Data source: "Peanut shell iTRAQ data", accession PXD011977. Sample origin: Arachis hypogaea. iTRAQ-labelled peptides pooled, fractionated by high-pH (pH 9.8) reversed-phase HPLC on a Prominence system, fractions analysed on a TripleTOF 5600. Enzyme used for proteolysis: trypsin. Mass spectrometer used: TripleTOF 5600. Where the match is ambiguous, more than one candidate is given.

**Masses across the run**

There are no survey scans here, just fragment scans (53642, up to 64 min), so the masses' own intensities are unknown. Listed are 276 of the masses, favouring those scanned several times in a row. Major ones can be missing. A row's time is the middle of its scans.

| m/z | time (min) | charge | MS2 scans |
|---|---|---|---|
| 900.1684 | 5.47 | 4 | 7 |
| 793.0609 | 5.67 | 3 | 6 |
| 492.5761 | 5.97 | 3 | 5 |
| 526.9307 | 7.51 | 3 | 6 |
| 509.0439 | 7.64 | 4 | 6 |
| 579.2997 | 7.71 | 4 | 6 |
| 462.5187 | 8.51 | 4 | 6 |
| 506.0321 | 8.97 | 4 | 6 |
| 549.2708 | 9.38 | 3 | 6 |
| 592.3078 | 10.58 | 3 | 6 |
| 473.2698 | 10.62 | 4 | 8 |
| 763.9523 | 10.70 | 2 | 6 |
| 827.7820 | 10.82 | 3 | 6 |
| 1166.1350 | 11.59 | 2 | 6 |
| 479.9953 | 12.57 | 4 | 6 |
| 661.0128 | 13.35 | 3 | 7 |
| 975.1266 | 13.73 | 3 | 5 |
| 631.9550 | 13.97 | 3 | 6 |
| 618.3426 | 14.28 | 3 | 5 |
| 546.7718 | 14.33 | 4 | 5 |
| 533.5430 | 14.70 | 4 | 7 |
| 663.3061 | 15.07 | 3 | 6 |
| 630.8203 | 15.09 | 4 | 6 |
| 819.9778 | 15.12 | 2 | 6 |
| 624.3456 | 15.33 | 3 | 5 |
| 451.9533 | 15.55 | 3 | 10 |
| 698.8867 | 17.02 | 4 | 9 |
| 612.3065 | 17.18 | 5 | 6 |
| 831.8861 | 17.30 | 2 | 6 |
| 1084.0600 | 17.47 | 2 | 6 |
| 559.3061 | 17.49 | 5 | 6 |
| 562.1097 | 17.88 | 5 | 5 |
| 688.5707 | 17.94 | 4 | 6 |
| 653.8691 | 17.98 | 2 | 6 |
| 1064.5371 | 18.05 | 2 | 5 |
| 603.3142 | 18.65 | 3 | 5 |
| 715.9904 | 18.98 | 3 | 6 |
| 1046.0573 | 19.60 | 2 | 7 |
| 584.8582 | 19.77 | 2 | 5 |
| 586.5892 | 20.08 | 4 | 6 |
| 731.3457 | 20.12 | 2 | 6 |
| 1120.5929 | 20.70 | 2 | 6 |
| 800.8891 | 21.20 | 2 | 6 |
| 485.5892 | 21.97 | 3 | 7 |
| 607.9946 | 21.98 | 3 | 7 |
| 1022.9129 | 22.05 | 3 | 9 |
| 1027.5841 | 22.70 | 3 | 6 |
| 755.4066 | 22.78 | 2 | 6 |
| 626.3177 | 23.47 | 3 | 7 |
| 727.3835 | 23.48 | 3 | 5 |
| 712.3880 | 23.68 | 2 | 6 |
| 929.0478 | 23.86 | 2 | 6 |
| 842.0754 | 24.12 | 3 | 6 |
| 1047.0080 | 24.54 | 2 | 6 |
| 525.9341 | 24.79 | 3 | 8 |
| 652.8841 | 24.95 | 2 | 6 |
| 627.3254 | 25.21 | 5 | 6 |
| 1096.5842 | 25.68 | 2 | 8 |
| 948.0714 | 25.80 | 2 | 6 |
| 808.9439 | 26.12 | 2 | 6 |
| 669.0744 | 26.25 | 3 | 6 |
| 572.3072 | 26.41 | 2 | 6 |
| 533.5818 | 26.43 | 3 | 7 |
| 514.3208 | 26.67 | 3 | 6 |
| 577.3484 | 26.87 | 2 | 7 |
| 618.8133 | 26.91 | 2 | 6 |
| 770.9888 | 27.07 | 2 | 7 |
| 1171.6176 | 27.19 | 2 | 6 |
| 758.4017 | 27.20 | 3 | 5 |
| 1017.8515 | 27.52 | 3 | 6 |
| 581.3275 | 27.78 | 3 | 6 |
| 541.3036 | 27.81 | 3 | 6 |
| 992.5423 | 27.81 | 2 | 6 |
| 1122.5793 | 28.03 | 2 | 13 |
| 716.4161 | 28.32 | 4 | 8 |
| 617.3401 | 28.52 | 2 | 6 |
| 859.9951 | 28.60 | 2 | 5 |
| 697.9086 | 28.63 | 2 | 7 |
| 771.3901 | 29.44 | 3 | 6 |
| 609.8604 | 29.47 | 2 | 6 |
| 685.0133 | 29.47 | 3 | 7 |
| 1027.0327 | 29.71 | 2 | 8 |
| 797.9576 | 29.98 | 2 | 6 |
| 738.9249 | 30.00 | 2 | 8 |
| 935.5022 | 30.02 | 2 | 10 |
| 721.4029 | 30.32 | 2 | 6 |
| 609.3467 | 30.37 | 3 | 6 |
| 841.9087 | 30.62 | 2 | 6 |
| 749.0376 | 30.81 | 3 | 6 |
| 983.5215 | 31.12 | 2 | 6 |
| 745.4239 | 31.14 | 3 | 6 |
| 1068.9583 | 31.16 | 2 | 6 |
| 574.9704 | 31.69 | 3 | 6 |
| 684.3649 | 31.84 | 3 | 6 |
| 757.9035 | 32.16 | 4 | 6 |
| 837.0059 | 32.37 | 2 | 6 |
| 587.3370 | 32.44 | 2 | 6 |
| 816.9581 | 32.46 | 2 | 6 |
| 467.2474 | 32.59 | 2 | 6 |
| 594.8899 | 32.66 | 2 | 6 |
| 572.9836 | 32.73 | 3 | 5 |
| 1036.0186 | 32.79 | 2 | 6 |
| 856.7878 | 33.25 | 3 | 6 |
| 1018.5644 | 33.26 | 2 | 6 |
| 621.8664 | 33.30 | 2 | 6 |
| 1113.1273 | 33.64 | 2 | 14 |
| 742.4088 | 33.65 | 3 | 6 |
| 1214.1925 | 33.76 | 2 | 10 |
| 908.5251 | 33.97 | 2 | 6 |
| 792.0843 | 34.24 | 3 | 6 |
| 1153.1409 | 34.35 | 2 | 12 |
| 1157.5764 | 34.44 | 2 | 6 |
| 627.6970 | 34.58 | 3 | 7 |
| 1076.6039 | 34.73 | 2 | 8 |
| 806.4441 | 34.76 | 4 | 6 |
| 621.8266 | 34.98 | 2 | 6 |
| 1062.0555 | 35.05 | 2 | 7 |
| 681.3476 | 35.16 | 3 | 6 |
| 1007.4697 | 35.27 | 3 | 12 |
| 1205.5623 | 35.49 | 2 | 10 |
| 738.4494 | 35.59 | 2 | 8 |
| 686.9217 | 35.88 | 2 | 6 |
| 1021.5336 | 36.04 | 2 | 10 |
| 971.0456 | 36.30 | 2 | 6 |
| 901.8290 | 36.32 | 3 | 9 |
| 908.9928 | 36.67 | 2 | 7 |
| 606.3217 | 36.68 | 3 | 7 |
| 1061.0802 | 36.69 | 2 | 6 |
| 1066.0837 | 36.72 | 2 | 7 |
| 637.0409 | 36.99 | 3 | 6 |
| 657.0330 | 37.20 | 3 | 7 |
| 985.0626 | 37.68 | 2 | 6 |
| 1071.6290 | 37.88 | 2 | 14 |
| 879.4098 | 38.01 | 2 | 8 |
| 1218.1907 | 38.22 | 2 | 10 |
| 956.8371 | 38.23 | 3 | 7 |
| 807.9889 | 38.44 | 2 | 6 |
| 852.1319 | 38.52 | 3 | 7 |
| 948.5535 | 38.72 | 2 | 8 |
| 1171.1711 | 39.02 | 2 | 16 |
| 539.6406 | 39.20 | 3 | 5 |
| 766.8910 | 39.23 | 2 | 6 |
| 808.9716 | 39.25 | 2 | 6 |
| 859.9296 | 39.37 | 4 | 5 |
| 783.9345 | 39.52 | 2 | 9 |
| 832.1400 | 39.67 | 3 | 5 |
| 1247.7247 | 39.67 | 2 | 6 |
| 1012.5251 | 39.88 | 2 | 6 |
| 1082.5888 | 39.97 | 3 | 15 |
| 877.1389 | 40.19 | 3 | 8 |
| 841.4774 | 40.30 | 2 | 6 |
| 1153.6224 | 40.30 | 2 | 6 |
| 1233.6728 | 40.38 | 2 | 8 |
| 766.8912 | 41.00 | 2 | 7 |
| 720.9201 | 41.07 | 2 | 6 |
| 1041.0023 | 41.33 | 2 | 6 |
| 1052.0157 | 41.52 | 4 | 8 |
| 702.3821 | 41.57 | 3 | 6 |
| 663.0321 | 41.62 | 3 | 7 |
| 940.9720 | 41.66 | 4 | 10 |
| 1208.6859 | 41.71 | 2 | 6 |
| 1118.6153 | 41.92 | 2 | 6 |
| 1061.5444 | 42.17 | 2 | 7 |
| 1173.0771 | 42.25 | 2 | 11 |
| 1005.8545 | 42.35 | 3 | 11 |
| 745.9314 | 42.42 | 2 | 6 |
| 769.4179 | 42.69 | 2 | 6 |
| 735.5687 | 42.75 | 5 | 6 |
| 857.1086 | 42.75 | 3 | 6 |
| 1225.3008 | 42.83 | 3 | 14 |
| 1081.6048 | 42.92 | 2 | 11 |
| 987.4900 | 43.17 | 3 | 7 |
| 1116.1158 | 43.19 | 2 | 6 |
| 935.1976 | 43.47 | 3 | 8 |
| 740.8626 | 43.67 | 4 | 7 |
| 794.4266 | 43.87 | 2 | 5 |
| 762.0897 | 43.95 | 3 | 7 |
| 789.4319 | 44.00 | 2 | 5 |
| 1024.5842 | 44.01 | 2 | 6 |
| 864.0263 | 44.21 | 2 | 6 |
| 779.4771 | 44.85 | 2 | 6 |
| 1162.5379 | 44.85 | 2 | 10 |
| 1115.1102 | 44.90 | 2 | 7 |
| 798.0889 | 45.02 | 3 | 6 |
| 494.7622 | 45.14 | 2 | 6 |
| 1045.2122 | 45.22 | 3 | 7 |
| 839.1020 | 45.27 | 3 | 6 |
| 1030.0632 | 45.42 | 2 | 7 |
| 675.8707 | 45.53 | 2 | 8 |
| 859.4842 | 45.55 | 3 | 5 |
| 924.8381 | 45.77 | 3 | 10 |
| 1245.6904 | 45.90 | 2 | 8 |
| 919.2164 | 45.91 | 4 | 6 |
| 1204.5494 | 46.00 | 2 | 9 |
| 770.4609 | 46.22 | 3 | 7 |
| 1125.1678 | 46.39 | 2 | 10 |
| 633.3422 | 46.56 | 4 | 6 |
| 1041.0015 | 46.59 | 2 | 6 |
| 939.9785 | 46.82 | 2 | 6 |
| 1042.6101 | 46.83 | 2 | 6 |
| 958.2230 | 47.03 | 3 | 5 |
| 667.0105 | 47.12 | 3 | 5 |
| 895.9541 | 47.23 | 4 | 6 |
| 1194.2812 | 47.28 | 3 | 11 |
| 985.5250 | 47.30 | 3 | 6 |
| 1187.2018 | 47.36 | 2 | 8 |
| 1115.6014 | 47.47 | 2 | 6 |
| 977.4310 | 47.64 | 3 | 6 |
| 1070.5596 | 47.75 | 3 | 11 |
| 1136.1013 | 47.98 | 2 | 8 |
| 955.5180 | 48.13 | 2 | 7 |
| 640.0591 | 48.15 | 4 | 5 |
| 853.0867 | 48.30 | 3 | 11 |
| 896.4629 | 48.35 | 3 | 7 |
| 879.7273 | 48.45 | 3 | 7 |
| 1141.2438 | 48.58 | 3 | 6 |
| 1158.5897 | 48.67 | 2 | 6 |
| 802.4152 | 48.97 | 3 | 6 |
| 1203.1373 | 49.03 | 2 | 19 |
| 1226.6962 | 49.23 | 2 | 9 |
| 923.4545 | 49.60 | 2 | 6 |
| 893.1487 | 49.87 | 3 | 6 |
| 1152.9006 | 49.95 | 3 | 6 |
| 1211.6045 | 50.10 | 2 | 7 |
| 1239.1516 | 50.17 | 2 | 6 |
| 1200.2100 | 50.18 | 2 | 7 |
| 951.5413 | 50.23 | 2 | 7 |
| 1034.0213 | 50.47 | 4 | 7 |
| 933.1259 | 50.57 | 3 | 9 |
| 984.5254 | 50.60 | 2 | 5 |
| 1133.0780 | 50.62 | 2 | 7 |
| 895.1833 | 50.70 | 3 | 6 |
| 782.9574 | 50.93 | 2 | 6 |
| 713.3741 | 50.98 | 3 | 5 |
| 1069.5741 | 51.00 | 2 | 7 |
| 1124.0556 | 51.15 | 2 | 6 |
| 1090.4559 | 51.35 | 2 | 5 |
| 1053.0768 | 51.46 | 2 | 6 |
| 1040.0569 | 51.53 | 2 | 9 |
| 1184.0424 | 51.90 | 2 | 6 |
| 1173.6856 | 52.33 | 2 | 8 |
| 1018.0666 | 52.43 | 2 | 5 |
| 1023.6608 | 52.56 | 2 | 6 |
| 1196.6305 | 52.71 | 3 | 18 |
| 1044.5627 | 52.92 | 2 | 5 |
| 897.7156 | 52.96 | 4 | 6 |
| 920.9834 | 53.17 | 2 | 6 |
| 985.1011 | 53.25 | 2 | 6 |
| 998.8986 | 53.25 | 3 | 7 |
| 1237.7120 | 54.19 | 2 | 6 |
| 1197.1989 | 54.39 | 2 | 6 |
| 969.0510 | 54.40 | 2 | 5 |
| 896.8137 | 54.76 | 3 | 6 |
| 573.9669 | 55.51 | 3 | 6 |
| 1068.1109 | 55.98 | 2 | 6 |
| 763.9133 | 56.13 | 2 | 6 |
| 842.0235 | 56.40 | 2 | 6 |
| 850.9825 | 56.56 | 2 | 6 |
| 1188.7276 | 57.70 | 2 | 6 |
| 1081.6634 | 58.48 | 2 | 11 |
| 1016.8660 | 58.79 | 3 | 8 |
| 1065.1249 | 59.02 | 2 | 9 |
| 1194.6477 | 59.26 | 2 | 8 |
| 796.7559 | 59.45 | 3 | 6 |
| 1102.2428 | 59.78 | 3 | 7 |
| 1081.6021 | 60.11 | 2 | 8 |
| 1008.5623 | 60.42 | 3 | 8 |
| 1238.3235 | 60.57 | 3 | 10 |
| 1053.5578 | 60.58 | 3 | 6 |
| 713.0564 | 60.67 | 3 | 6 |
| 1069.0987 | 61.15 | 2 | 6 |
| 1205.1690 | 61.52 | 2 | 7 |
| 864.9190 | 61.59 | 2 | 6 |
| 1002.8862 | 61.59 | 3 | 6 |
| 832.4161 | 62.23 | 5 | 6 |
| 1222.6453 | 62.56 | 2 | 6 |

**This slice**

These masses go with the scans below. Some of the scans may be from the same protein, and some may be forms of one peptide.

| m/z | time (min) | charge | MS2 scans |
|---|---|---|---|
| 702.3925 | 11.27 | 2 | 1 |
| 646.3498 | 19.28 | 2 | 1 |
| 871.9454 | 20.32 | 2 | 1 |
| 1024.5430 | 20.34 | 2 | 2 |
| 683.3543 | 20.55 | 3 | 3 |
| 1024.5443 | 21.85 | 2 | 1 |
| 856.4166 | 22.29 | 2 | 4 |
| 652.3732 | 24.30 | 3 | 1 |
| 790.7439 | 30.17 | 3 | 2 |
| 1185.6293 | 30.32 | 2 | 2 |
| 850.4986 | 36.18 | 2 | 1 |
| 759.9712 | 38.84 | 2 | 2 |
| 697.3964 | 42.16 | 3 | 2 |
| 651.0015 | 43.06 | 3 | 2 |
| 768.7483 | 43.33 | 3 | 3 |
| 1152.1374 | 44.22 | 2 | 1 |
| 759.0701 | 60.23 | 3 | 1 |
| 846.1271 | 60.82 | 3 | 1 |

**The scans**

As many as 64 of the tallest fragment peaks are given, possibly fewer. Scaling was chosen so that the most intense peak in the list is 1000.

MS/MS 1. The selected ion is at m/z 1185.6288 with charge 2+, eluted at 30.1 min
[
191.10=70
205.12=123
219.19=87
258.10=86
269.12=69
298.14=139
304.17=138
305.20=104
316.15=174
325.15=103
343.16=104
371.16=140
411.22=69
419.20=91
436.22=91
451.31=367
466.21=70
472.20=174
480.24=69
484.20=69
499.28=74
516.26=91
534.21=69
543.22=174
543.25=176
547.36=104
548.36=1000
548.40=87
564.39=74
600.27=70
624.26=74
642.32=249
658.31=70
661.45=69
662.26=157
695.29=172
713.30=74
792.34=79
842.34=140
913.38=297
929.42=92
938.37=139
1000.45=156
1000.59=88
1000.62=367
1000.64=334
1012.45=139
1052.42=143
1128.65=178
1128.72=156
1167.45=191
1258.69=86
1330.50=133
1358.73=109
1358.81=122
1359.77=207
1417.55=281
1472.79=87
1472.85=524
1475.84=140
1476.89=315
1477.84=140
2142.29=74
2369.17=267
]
Ranking:
1. [+42.0106]-AEQPSSAEAVTEGAPELLPK[+304.2054], good, 90%
From: WRKY domain-containing protein (Ahy_B01g055188, A0A445AVH7)
Fragment ions:
  451.31 y1
  548.36 y2
  661.45 y3
  1000.64 y6
  1358.81 y10
  371.16 b3
  713.30 b7
  842.34 b8
  913.38 b9
  1012.45 b10
  624.26 b6-H2O
  695.29 b7-H2O
  343.16 a3
  298.14 int APE
  411.22 int APEL
  472.20 int PSSAE

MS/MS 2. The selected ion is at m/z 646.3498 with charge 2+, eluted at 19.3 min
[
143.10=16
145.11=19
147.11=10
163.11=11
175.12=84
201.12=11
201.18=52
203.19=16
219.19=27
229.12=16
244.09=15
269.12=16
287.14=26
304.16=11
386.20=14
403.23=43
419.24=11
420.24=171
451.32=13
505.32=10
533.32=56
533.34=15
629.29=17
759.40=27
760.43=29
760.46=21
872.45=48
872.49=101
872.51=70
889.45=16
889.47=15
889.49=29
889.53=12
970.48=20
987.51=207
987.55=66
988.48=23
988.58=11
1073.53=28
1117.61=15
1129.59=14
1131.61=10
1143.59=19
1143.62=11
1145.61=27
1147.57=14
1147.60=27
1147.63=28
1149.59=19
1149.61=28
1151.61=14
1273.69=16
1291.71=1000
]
Ranking:
1. [+304.2054]-DLLNEVER, firm, 99%
From: T-complex protein 1 subunit gamma (Ahy_B09g097473, A0A444XPS3)
Fragment ions:
  175.12 y1
  304.16 y2
  403.23 y3
  759.40 y6
  872.49 y7
  420.24 b1
  533.32 b2
  760.46 b4
  889.49 b5
  988.58 b6
  1117.61 b7
  287.14 y2-NH3
  386.20 y3-NH3
  629.29 y5-NH3
  872.45 b5-NH3

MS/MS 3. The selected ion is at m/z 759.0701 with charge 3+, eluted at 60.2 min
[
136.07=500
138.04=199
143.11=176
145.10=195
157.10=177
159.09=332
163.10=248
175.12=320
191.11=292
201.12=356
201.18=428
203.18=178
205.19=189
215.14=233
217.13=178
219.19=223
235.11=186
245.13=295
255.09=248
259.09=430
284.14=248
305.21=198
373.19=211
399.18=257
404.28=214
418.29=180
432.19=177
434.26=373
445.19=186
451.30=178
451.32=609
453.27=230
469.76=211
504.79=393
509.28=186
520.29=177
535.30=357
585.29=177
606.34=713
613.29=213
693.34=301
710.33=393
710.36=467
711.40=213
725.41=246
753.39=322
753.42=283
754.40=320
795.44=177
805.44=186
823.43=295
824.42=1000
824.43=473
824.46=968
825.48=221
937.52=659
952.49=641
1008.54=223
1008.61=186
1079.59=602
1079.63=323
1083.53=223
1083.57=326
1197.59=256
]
Ranking:
1. [+304.2054]-ETAFALAALMEIPFQYR, firm, 99%
From: VWFA domain-containing protein (Ahy_A08g040943, A0A445C146)
Fragment ions:
  175.12 y1
  710.36 y5
  952.49 y7
  1083.53 y8
  434.26 b1
  535.30 b2
  606.34 b3
  824.43 b5
  937.52 b6
  1079.59 b8
  693.34 y5-NH3
  753.39 prec-NH3+++
  136.07 Imm-Y

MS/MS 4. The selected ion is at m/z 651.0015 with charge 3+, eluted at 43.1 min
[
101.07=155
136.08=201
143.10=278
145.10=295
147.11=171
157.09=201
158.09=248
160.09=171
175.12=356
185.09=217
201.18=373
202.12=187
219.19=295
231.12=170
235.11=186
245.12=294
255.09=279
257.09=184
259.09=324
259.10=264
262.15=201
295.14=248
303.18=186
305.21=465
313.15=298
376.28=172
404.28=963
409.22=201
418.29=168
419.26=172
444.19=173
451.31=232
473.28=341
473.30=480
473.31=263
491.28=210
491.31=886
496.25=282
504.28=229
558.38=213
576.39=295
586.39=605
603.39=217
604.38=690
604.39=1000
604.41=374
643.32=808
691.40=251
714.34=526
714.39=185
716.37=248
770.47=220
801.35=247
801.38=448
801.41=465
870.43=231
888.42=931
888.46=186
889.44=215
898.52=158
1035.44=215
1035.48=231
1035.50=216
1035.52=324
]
Ranking:
1. [+304.2054]-VSLPSQFSSAFSFSR, firm, 99%
From: Peptidase A1 domain-containing protein (Ahy_A09g043452, A0A445BI98)
Fragment ions:
  175.12 y1
  262.15 y2
  409.22 y3
  496.25 y4
  643.32 y5
  801.38 y7
  888.42 y8
  1035.48 y9
  404.28 b1
  491.31 b2
  604.39 b3
  158.09 y1-NH3
  245.12 y2-NH3
  473.30 b2-H2O
  586.39 b3-H2O
  770.47 b5-H2O
  898.52 b6-H2O
  376.28 a1
  576.39 a3
  185.09 int PS
  235.11 int FS
  295.14 int PSQ-H2O
  313.15 int PSQ
  101.07 Imm-Q
  305.21 cleaved tag

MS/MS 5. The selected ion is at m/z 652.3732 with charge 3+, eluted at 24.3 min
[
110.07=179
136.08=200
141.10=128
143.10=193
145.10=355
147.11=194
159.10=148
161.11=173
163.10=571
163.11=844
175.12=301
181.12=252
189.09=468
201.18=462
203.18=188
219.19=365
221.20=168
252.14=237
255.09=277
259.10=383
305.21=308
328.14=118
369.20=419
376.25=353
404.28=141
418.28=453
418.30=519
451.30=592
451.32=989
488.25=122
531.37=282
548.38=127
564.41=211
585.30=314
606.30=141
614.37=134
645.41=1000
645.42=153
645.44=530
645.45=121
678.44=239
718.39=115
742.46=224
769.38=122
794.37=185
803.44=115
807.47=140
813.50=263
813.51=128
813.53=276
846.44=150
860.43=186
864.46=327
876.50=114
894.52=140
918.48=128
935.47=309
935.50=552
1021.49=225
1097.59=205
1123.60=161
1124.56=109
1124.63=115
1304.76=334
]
Ranking:
1. [+304.2054]-IINPAFTSENIK[+304.2054], firm, 99%
From: Cytochrome P450 (Ahy_B08g090674, A0A444Y0D8)
Fragment ions:
  451.32 y1
  564.41 y2
  678.44 y3
  807.47 y4
  894.52 y5
  418.30 b1
  531.37 b2
  645.42 b3
  742.46 b4
  813.51 b5
  876.50 y5-H2O
  1124.63 y7-H2O

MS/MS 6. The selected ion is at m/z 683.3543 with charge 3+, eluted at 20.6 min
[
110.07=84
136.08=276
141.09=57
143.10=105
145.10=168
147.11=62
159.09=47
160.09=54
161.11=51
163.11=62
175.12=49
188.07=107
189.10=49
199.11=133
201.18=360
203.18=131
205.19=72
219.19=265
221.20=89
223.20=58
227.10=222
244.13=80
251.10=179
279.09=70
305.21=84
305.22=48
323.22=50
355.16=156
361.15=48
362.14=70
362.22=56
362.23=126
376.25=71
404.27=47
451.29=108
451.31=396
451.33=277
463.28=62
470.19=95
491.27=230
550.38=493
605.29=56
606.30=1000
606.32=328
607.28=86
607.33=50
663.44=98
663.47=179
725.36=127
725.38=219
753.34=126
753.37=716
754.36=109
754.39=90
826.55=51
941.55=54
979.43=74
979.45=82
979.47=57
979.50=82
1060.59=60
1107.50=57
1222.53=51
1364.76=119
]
Ranking:
1. [+304.2054]-GEDFPEQN[+0.9840]YIVK[+304.2054], good, 95%
From: Formate dehydrogenase, mitochondrial (Ahy_A05g022553, A0A444Z225)
Fragment ions:
  451.31 y1
  550.38 y2
  663.47 y3
  941.55 y5
  362.23 b1
  491.27 b2
  606.30 b3
  753.37 b4
  979.47 b6
  1107.50 b7
  1222.53 b8
  463.28 a2
  470.19 int PEQN[+0.9840]
  136.08 Imm-Y
  305.21 cleaved tag

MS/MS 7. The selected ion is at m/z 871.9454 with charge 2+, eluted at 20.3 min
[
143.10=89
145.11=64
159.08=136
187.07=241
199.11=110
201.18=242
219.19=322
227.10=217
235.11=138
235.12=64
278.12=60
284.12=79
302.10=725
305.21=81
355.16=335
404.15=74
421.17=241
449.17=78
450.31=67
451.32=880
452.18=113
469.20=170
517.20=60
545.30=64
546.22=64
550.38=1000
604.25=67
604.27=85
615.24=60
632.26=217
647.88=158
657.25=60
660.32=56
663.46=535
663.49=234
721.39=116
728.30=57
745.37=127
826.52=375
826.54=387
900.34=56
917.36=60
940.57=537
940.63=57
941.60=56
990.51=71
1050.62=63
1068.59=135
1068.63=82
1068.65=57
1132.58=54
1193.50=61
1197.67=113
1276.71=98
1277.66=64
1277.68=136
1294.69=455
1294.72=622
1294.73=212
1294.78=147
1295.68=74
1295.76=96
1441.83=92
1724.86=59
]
Compared with scan 6, this peptide measures about 305.16 Da lighter. Recurring here: that scan's y1, y2 and y3. Moved by the same mass: that scan's b8 to 917.36.
Ranking:
1. GEDFPEQNYIVK[+304.2054], firm, 99%
From: Formate dehydrogenase, mitochondrial (Ahy_A05g022553, A0A444Z225)
Fragment ions:
  451.32 y1
  550.38 y2
  663.46 y3
  826.54 y4
  940.57 y5
  1068.63 y6
  1197.67 y7
  1294.73 y8
  721.39 y9++
  187.07 b2
  302.10 b3
  449.17 b4
  546.22 b5
  917.36 b8
  1193.50 b10
  1276.71 y8-H2O
  1277.68 y8-NH3
  657.25 b6-H2O
  900.34 b8-NH3
  159.08 a2
  421.17 a4
  469.20 int PEQN
  632.26 int PEQNY

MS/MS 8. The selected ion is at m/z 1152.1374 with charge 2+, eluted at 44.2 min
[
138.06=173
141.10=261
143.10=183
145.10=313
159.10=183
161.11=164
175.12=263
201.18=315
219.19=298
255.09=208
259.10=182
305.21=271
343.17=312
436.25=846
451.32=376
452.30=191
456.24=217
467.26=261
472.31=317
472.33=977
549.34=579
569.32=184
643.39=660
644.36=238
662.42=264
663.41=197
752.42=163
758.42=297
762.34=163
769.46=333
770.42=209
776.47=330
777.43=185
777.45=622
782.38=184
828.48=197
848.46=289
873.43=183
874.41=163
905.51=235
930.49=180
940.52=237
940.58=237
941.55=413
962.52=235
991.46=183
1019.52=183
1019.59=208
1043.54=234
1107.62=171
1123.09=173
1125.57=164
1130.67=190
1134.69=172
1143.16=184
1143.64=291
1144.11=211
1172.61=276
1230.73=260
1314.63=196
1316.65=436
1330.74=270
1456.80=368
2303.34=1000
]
Ranking:
1. [+304.2054]-MLLDAGGGIVVTNDGNAILR, firm, 99%
From: T-complex protein 1 subunit gamma (Ahy_B09g097473, A0A444XPS3)
Fragment ions:
  175.12 y1
  472.33 y4
  643.39 y6
  758.42 y7
  436.25 b1
  549.34 b2
  662.42 b3
  777.45 b4
  905.51 b6
  962.52 b7
  1143.64 prec-NH3++
  305.21 cleaved tag

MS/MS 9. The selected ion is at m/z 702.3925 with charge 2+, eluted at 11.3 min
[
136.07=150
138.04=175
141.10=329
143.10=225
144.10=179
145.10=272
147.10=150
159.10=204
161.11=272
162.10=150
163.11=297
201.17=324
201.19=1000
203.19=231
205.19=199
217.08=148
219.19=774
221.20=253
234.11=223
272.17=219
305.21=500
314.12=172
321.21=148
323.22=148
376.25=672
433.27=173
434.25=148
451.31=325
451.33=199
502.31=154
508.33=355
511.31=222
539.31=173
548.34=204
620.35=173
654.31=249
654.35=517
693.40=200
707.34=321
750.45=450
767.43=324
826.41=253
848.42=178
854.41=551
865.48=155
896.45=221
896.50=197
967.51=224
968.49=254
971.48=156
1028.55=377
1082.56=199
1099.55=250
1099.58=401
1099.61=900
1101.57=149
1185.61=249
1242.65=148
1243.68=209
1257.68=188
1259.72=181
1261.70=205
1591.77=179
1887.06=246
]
Ranking:
1. [+304.2054]-AYDLEGK[+304.2054], firm, 99%
From: Formate dehydrogenase, mitochondrial (Ahy_A05g022553, A0A444Z225)
Fragment ions:
  451.31 y1
  508.33 y2
  750.45 y4
  865.48 y5
  1028.55 y6
  376.25 b1
  539.31 b2
  654.35 b3
  767.43 b4
  896.45 b5
  620.35 y3-NH3
  511.31 a2
  693.40 prec-H2O++
  136.07 Imm-Y
  305.21 cleaved tag

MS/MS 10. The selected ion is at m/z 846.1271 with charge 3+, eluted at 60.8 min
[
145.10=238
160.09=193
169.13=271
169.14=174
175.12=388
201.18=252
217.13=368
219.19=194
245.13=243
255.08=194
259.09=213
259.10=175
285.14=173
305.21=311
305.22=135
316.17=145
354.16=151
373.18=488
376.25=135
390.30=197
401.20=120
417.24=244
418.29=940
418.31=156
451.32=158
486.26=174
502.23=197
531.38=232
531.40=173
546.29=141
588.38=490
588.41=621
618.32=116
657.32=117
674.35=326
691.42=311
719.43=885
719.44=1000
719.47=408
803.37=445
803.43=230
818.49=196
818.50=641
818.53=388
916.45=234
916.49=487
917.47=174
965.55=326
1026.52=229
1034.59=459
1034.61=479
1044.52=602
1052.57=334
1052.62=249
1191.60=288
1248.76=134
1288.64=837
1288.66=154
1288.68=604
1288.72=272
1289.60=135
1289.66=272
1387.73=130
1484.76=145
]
Ranking:
1. [+304.2054]-ILGMVFSPVPFQLEQELER, firm, 99%
From: Anaphase-promoting complex subunit 4 WD40 domain-containing protein (Ahy_A10g046957, A0A445B118)
Fragment ions:
  175.12 y1
  417.24 y3
  546.29 y4
  674.35 y5
  803.37 y6
  916.49 y7
  1044.52 y8
  1191.60 y9
  1288.66 y10
  1387.73 y11
  1484.76 y12
  418.29 b1
  531.38 b2
  588.41 b3
  719.44 b4
  818.50 b5
  1052.62 b7
  657.32 y5-NH3
  1026.52 y8-H2O
  1034.61 b7-H2O
  390.30 a1
  373.18 int PFQ

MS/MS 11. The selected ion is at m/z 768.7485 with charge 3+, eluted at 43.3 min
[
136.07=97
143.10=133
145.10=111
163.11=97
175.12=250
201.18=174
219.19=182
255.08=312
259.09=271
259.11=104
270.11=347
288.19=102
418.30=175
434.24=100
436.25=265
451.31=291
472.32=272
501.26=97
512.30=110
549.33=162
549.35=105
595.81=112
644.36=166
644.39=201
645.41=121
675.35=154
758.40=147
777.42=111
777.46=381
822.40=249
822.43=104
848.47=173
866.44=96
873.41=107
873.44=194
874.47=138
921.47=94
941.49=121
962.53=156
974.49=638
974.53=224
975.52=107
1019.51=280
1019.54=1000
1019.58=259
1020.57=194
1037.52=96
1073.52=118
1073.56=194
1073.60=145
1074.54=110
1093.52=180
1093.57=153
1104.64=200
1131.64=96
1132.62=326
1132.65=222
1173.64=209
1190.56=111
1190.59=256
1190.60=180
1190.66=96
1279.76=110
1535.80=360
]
Relative to scan 8, the neutral mass is about 0.96 Da heavier. Recurring here: scan 8's b1, b2, b4, b7, y4 and y7.
Ranking:
1. [+304.2054]-MLLDAGGGIVVTN[+0.9840]DGNAILR, fair, 80%
2. [+304.2054]-MLLDAGGGIVVTNDGN[+0.9840]AILR, speculative, 15%
Too few site-determining ions to place the modification firmly.
From: T-complex protein 1 subunit gamma (Ahy_B09g097473, A0A444XPS3)
Fragment ions (top candidate):
  472.32 y4
  758.40 y7
  873.44 y8
  974.49 y9
  1073.56 y10
  436.25 b1
  549.35 b2
  777.46 b4
  962.53 b7
  1019.54 b8
  1132.65 b9
  1104.64 a9

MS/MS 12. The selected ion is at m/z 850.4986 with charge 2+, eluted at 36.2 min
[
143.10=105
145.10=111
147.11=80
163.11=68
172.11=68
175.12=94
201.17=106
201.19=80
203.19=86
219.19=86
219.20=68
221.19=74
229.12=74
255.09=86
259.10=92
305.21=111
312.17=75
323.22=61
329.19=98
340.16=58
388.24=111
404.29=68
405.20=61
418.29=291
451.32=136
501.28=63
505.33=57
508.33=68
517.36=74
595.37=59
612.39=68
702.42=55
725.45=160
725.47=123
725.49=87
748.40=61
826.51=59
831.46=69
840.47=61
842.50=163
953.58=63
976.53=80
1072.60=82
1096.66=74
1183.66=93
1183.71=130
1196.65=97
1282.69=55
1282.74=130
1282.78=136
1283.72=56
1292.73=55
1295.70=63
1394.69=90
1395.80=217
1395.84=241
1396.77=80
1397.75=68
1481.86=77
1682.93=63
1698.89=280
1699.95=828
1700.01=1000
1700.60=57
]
Ranking:
1. [+304.2054]-IVSGVNLLVATPGR, good, 90%
From: ATP-dependent RNA helicase (Ahy_A10g047963, A0A445B3Y5)
Fragment ions:
  175.12 y1
  329.19 y3
  501.28 y5
  826.51 y8
  1096.66 y11
  1183.66 y12
  1282.74 y13
  418.29 b1
  517.36 b2
  312.17 y3-NH3
  305.21 cleaved tag

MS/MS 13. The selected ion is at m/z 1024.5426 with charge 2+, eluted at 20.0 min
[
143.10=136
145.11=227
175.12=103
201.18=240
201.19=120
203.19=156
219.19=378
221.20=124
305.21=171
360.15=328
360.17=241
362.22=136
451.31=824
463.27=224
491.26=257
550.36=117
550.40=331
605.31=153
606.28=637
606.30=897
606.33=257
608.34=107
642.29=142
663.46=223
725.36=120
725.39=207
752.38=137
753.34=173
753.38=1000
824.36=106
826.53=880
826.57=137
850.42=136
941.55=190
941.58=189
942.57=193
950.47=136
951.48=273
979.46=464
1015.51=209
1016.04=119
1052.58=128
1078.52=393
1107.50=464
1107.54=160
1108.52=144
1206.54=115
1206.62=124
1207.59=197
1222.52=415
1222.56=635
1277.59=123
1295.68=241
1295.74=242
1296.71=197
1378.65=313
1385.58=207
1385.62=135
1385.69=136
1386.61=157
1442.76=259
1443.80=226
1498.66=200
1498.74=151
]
The same neutral mass as scan 6, in a different charge state. Recurring here: that scan's b3, b4, b6, y1, y3 and y5.
Ranking:
1. [+304.2054]-GEDFPEQN[+0.9840]YIVK[+304.2054], firm, 99%
From: Formate dehydrogenase, mitochondrial (Ahy_A05g022553, A0A444Z225)
Fragment ions:
  451.31 y1
  550.40 y2
  663.46 y3
  826.53 y4
  941.55 y5
  1442.76 y9
  606.30 b3
  753.38 b4
  850.42 b5
  979.46 b6
  1107.54 b7
  1222.56 b8
  1385.62 b9
  1052.58 y6-NH3
  463.27 a2
  1016.04 prec-NH3++
  305.21 cleaved tag

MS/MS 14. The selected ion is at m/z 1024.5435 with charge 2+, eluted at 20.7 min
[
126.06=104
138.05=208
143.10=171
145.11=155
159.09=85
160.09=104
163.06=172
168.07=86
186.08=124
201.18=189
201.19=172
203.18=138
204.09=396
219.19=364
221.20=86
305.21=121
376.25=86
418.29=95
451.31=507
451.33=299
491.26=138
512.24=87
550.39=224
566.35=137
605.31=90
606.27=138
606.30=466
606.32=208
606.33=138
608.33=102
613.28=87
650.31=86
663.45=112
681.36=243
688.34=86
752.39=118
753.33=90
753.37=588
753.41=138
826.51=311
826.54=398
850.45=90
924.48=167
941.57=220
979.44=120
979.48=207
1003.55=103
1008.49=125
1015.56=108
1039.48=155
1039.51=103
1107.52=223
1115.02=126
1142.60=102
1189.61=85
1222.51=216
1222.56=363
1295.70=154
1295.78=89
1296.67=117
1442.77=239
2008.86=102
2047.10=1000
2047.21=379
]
The same precursor as scan 13. The peaks in common include scan 13's b6, b7, b8, y1, y2, y4, y5 and y9.
Ranking:
1. [+304.2054]-GEDFPEQN[+0.9840]YIVK[+304.2054], firm, 99%
From: Formate dehydrogenase, mitochondrial (Ahy_A05g022553, A0A444Z225)
Fragment ions:
  451.31 y1
  550.39 y2
  826.54 y4
  941.57 y5
  1295.70 y8
  1442.77 y9
  606.30 b3
  753.37 b4
  979.48 b6
  1107.52 b7
  1222.56 b8
  305.21 cleaved tag

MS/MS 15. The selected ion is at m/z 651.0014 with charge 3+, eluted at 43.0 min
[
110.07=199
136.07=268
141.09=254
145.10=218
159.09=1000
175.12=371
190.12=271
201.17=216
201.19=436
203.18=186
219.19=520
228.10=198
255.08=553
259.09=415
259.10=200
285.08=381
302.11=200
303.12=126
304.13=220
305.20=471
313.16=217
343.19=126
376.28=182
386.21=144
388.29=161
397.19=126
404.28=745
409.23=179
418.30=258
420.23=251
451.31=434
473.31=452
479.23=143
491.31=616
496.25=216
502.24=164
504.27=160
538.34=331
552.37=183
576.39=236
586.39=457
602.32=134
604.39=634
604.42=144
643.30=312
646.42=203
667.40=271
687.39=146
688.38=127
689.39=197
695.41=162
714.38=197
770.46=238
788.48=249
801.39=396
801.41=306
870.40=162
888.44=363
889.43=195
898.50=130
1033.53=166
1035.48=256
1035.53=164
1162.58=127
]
The same precursor as scan 4 and at about the same time. Shared peaks include scan 4's b1, b2, b3, y1, y3, y4, y7 and y9.
Ranking:
1. [+304.2054]-VSLPSQFSSAFSFSR, firm, 99%
From: Peptidase A1 domain-containing protein (Ahy_A09g043452, A0A445BI98)
Fragment ions:
  175.12 y1
  409.23 y3
  496.25 y4
  801.39 y7
  1035.48 y9
  404.28 b1
  491.31 b2
  604.39 b3
  788.48 b5
  479.23 y4-NH3
  313.16 y5-H2O++
  870.40 y8-H2O
  473.31 b2-H2O
  586.39 b3-H2O
  770.46 b5-H2O
  376.28 a1
  576.39 a3

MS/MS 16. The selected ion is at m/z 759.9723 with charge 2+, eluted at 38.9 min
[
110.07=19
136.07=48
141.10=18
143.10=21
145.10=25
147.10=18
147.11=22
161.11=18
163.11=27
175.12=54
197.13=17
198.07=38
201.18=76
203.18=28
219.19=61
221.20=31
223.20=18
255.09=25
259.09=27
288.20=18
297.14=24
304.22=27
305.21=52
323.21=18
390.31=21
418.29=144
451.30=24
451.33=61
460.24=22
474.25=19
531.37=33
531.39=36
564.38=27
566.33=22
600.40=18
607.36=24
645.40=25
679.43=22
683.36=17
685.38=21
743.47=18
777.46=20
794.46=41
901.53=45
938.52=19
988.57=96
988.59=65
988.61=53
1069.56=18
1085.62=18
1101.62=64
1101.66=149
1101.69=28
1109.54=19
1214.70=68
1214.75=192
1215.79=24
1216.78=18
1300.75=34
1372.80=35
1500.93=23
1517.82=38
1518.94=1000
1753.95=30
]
Ranking:
1. [+304.2054]-LISGTTLQLLR, firm, 99%
From: V-type proton ATPase subunit H (Ahy_B05g079468, A0A444Z9X8)
Fragment ions:
  175.12 y1
  743.47 y6
  901.53 y8
  988.59 y9
  1101.66 y10
  418.29 b1
  531.39 b2
  600.40 b3-H2O
  1214.75 b9-NH3
  390.31 a1
  1518.94 prec

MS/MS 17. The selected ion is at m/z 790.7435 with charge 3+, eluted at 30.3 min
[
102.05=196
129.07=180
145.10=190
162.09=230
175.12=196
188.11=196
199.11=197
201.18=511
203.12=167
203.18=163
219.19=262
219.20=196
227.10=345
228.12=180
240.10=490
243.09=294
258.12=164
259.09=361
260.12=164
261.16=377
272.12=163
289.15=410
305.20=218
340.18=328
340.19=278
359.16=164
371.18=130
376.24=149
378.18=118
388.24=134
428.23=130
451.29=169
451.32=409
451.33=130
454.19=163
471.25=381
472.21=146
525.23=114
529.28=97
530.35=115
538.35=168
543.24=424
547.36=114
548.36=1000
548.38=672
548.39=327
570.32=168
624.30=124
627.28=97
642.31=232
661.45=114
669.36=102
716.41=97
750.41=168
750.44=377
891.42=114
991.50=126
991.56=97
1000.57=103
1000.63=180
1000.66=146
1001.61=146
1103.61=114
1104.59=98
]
Same neutral mass as scan 1, in a different charge state and at about the same time. Recurring here: that scan's y1, y3 and y6.
Ranking:
1. [+42.0106]-AEQPSSAEAVTEGAPELLPK[+304.2054], good, 90%
From: WRKY domain-containing protein (Ahy_B01g055188, A0A445AVH7)
Fragment ions:
  451.32 y1
  548.38 y2
  661.45 y3
  1000.63 y6
  243.09 b2

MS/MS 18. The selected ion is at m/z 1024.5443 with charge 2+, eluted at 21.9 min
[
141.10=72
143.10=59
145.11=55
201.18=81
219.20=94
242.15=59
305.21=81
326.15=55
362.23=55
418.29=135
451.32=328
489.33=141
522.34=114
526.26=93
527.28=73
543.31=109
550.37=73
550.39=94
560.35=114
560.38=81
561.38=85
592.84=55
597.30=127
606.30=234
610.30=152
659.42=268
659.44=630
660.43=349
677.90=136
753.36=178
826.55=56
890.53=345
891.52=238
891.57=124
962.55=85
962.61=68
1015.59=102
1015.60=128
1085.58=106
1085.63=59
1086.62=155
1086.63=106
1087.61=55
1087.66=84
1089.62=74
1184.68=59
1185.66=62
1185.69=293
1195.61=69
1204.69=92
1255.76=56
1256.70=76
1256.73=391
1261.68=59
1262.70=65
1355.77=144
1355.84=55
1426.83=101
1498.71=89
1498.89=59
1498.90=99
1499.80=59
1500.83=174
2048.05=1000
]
Ranking:
1. [+304.2054]-GEDFPEQNYIVK[+304.2054] as its M+1 isotope, speculative, 35%
2. [+304.2054]-GEDFPEQN[+0.9840]YIVK[+304.2054], speculative, 20%
3. [+304.2054]-GEDFPEQ[+0.9840]NYIVK[+304.2054], speculative, 10%
From: Formate dehydrogenase, mitochondrial (Ahy_A05g022553, A0A444Z225), if the peptide is right
Fragment ions (top candidate):
  451.32 y1
  550.39 y2
  826.55 y4
  362.23 b1
  606.30 b3
  753.36 b4

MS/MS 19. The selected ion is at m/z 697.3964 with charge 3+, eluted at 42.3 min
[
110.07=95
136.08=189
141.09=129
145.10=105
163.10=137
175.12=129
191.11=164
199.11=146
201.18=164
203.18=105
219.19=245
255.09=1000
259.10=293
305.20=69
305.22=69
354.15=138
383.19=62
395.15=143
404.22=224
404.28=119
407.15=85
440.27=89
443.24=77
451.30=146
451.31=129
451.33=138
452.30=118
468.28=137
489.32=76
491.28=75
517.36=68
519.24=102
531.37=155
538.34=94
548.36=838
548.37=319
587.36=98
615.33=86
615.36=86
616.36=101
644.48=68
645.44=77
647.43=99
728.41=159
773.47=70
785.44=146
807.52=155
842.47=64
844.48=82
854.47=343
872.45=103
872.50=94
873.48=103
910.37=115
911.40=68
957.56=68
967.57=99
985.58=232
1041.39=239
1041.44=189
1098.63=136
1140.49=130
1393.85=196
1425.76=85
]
Ranking:
1. [+304.2054]-YFIGSLLSGGGSVPK[+304.2054], firm, 99%
From: Beta-glucosidase (Ahy_B10g106146, A0A444X9W2)
Fragment ions:
  451.31 y1
  548.37 y2
  647.43 y3
  468.28 b1
  615.33 b2
  728.41 b3
  785.44 b4
  872.50 b5
  985.58 b6
  1098.63 b7
  773.47 y5-H2O
  854.47 b5-H2O
  967.57 b6-H2O
  1425.76 b12-H2O
  587.36 a2
  844.48 a5
  136.08 Imm-Y

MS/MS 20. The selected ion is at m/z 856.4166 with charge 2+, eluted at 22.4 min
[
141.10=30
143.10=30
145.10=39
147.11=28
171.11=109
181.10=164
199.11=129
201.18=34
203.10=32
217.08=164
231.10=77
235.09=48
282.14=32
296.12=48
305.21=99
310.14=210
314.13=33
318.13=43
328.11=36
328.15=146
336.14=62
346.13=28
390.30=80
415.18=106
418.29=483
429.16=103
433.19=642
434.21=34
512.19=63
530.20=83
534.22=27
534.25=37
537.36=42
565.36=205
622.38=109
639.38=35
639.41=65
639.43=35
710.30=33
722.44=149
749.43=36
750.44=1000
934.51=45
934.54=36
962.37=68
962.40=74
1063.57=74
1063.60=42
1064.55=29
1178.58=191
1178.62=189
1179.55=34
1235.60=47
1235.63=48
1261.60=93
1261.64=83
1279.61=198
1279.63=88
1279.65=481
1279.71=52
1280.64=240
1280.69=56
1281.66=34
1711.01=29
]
Ranking:
1. [+304.2054]-IFGQPSEDTPTES, firm, 99%
From: Pre-mRNA-processing factor 19 (Ahy_A02g007247, A0A445EC65)
Fragment ions:
  235.09 y2
  336.14 y3
  433.19 y4
  534.25 y5
  962.40 y9
  418.29 b1
  565.36 b2
  622.38 b3
  750.44 b4
  934.54 b6
  1063.57 b7
  1178.62 b8
  1279.65 b9
  217.08 y2-H2O
  318.13 y3-H2O
  415.18 y4-H2O
  1261.64 b9-H2O
  390.30 a1
  537.36 a2
  171.11 int TP-CO
  181.10 int TP-H2O
  199.11 int TP
  203.10 int TE-CO
  231.10 int TE
  296.12 int PSE-H2O
  310.14 int PTE-H2O
  314.13 int PSE
  328.11 int EDT-H2O
  328.15 int PTE
  346.13 int EDT
  429.16 int PSED

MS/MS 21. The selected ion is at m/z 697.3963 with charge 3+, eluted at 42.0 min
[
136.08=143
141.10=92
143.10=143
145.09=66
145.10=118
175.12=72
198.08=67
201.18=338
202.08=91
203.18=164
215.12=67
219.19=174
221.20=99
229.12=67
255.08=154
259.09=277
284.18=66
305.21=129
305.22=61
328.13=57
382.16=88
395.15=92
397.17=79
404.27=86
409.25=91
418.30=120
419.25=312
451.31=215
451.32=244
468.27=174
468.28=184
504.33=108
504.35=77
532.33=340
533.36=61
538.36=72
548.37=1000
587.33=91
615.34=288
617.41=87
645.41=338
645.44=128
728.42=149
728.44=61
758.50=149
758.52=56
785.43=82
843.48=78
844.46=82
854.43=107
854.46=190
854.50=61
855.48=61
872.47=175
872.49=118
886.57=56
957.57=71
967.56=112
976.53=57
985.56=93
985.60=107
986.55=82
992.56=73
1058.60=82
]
Same precursor as scan 19 and at about the same time. Shared peaks include scan 19's b1, b2, b3, b5, b6, y1 and y2.
Ranking:
1. [+304.2054]-YFIGSLLSGGGSVPK[+304.2054], firm, 99%
From: Beta-glucosidase (Ahy_B10g106146, A0A444X9W2)
Fragment ions:
  451.32 y1
  548.37 y2
  992.56 y8
  468.28 b1
  615.34 b2
  728.42 b3
  872.49 b5
  985.56 b6
  854.46 b5-H2O
  967.56 b6-H2O
  202.08 int SGG
  136.08 Imm-Y

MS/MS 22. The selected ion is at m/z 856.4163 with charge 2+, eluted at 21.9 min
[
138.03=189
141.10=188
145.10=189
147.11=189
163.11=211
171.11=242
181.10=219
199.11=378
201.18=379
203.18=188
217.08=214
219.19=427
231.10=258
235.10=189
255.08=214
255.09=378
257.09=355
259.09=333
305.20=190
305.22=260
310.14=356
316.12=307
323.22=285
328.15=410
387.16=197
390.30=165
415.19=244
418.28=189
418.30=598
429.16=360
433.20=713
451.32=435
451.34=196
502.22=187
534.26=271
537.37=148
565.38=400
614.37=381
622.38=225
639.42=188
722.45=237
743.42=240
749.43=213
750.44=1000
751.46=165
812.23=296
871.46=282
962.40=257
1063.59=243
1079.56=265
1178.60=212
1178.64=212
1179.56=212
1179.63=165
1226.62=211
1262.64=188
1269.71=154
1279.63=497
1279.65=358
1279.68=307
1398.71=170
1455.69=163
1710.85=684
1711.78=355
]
The same precursor as scan 20. Recurring here: that scan's b3, b4, b7, b8, b9, y2, y4 and y9.
Ranking:
1. [+304.2054]-IFGQPSEDTPTES, firm, 99%
From: Pre-mRNA-processing factor 19 (Ahy_A02g007247, A0A445EC65)
Fragment ions:
  235.10 y2
  433.20 y4
  962.40 y9
  418.30 b1
  565.38 b2
  622.38 b3
  750.44 b4
  1063.59 b7
  1178.60 b8
  1279.65 b9
  217.08 y2-H2O
  415.19 y4-H2O
  1262.64 b9-NH3
  390.30 a1
  537.37 a2
  429.16 int PSED
  305.22 cleaved tag

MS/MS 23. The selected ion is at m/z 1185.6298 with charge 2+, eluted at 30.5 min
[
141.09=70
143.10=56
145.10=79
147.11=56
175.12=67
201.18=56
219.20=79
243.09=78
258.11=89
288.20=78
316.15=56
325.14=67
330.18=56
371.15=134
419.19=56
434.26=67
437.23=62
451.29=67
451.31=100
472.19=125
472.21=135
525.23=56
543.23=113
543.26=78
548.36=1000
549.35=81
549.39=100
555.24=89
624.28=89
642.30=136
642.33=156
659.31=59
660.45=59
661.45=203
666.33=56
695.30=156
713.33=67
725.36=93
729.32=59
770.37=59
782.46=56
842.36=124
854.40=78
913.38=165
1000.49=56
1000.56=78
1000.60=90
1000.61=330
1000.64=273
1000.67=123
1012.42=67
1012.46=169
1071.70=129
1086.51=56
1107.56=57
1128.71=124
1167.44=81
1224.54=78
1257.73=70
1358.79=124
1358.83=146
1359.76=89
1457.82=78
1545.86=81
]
Same precursor as scan 1 and at about the same time. Shared peaks include scan 1's b8, b9, b10, y1, y2, y3, y6 and y10.
Ranking:
1. [+42.0106]-AEQPSSAEAVTEGAPELLPK[+304.2054], firm, 99%
From: WRKY domain-containing protein (Ahy_B01g055188, A0A445AVH7)
Fragment ions:
  451.31 y1
  548.36 y2
  661.45 y3
  1000.64 y6
  1128.71 y8
  1257.73 y9
  1358.79 y10
  1000.56 y17++
  243.09 b2
  371.15 b3
  555.24 b5
  842.36 b8
  913.38 b9
  1012.46 b10
  695.30 b7-H2O
  1224.54 b12-H2O
  258.11 int EQ

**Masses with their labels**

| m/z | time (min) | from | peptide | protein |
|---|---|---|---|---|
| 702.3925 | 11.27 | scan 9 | [+304.2054]-AYDLEGK[+304.2054] | Formate dehydrogenase, mitochondrial (A0A444Z225) |
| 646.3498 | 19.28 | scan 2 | [+304.2054]-DLLNEVER | T-complex protein 1 subunit gamma (A0A444XPS3) |
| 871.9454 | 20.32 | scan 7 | GEDFPEQNYIVK[+304.2054] | Formate dehydrogenase, mitochondrial (A0A444Z225) |
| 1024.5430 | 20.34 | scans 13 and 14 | [+304.2054]-GEDFPEQN[+0.9840]YIVK[+304.2054] | Formate dehydrogenase, mitochondrial (A0A444Z225) |
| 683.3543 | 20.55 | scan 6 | [+304.2054]-GEDFPEQN[+0.9840]YIVK[+304.2054] | Formate dehydrogenase, mitochondrial (A0A444Z225) |
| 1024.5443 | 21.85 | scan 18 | [+304.2054]-GEDFPEQNYIVK[+304.2054] as its M+1 isotope (only a guess) | Formate dehydrogenase, mitochondrial (A0A444Z225), if the peptide is right |
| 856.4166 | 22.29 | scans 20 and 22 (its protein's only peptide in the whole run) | [+304.2054]-IFGQPSEDTPTES | Pre-mRNA-processing factor 19 (A0A445EC65) (rests on one peptide) |
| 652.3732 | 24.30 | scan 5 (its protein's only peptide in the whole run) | [+304.2054]-IINPAFTSENIK[+304.2054] | Cytochrome P450 (A0A444Y0D8) (rests on one peptide) |
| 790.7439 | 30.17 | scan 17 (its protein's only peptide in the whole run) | [+42.0106]-AEQPSSAEAVTEGAPELLPK[+304.2054] | WRKY domain-containing protein (A0A445AVH7) (rests on one peptide) |
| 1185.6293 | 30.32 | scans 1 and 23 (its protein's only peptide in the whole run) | [+42.0106]-AEQPSSAEAVTEGAPELLPK[+304.2054] | WRKY domain-containing protein (A0A445AVH7) (rests on one peptide) |
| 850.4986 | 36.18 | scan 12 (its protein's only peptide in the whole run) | [+304.2054]-IVSGVNLLVATPGR | ATP-dependent RNA helicase (A0A445B3Y5) (rests on one peptide) |
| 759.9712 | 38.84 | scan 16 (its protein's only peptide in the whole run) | [+304.2054]-LISGTTLQLLR | V-type proton ATPase subunit H (A0A444Z9X8) (rests on one peptide) |
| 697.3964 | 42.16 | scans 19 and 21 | [+304.2054]-YFIGSLLSGGGSVPK[+304.2054] | Beta-glucosidase (A0A444X9W2) |
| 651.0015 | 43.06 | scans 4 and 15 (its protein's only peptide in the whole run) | [+304.2054]-VSLPSQFSSAFSFSR | Peptidase A1 domain-containing protein (A0A445BI98) (rests on one peptide) |
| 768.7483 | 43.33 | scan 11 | [+304.2054]-MLLDAGGGIVVTN[+0.9840]DGNAILR (site uncertain) | T-complex protein 1 subunit gamma (A0A444XPS3) |
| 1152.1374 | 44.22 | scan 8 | [+304.2054]-MLLDAGGGIVVTNDGNAILR | T-complex protein 1 subunit gamma (A0A444XPS3) |
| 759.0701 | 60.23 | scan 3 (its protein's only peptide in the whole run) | [+304.2054]-ETAFALAALMEIPFQYR | VWFA domain-containing protein (A0A445C146) (rests on one peptide) |
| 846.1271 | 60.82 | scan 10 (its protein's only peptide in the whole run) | [+304.2054]-ILGMVFSPVPFQLEQELER | Anaphase-promoting complex subunit 4 WD40 domain-containing protein (A0A445B118) (rests on one peptide) |

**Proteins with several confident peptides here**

- Scans 2, 8 and 11: 2 peptides of T-complex protein 1 subunit gamma (Ahy_B09g097473, A0A444XPS3). These scans cover residues 47-66 and 382-389 of its 557 residues.
- Scans 6, 7, 9, 13 and 14: 2 peptides of Formate dehydrogenase, mitochondrial (Ahy_A05g022553, A0A444Z225). These scans cover residues 191-197 and 363-374 of its 383 residues. Scan 18 may belong here too.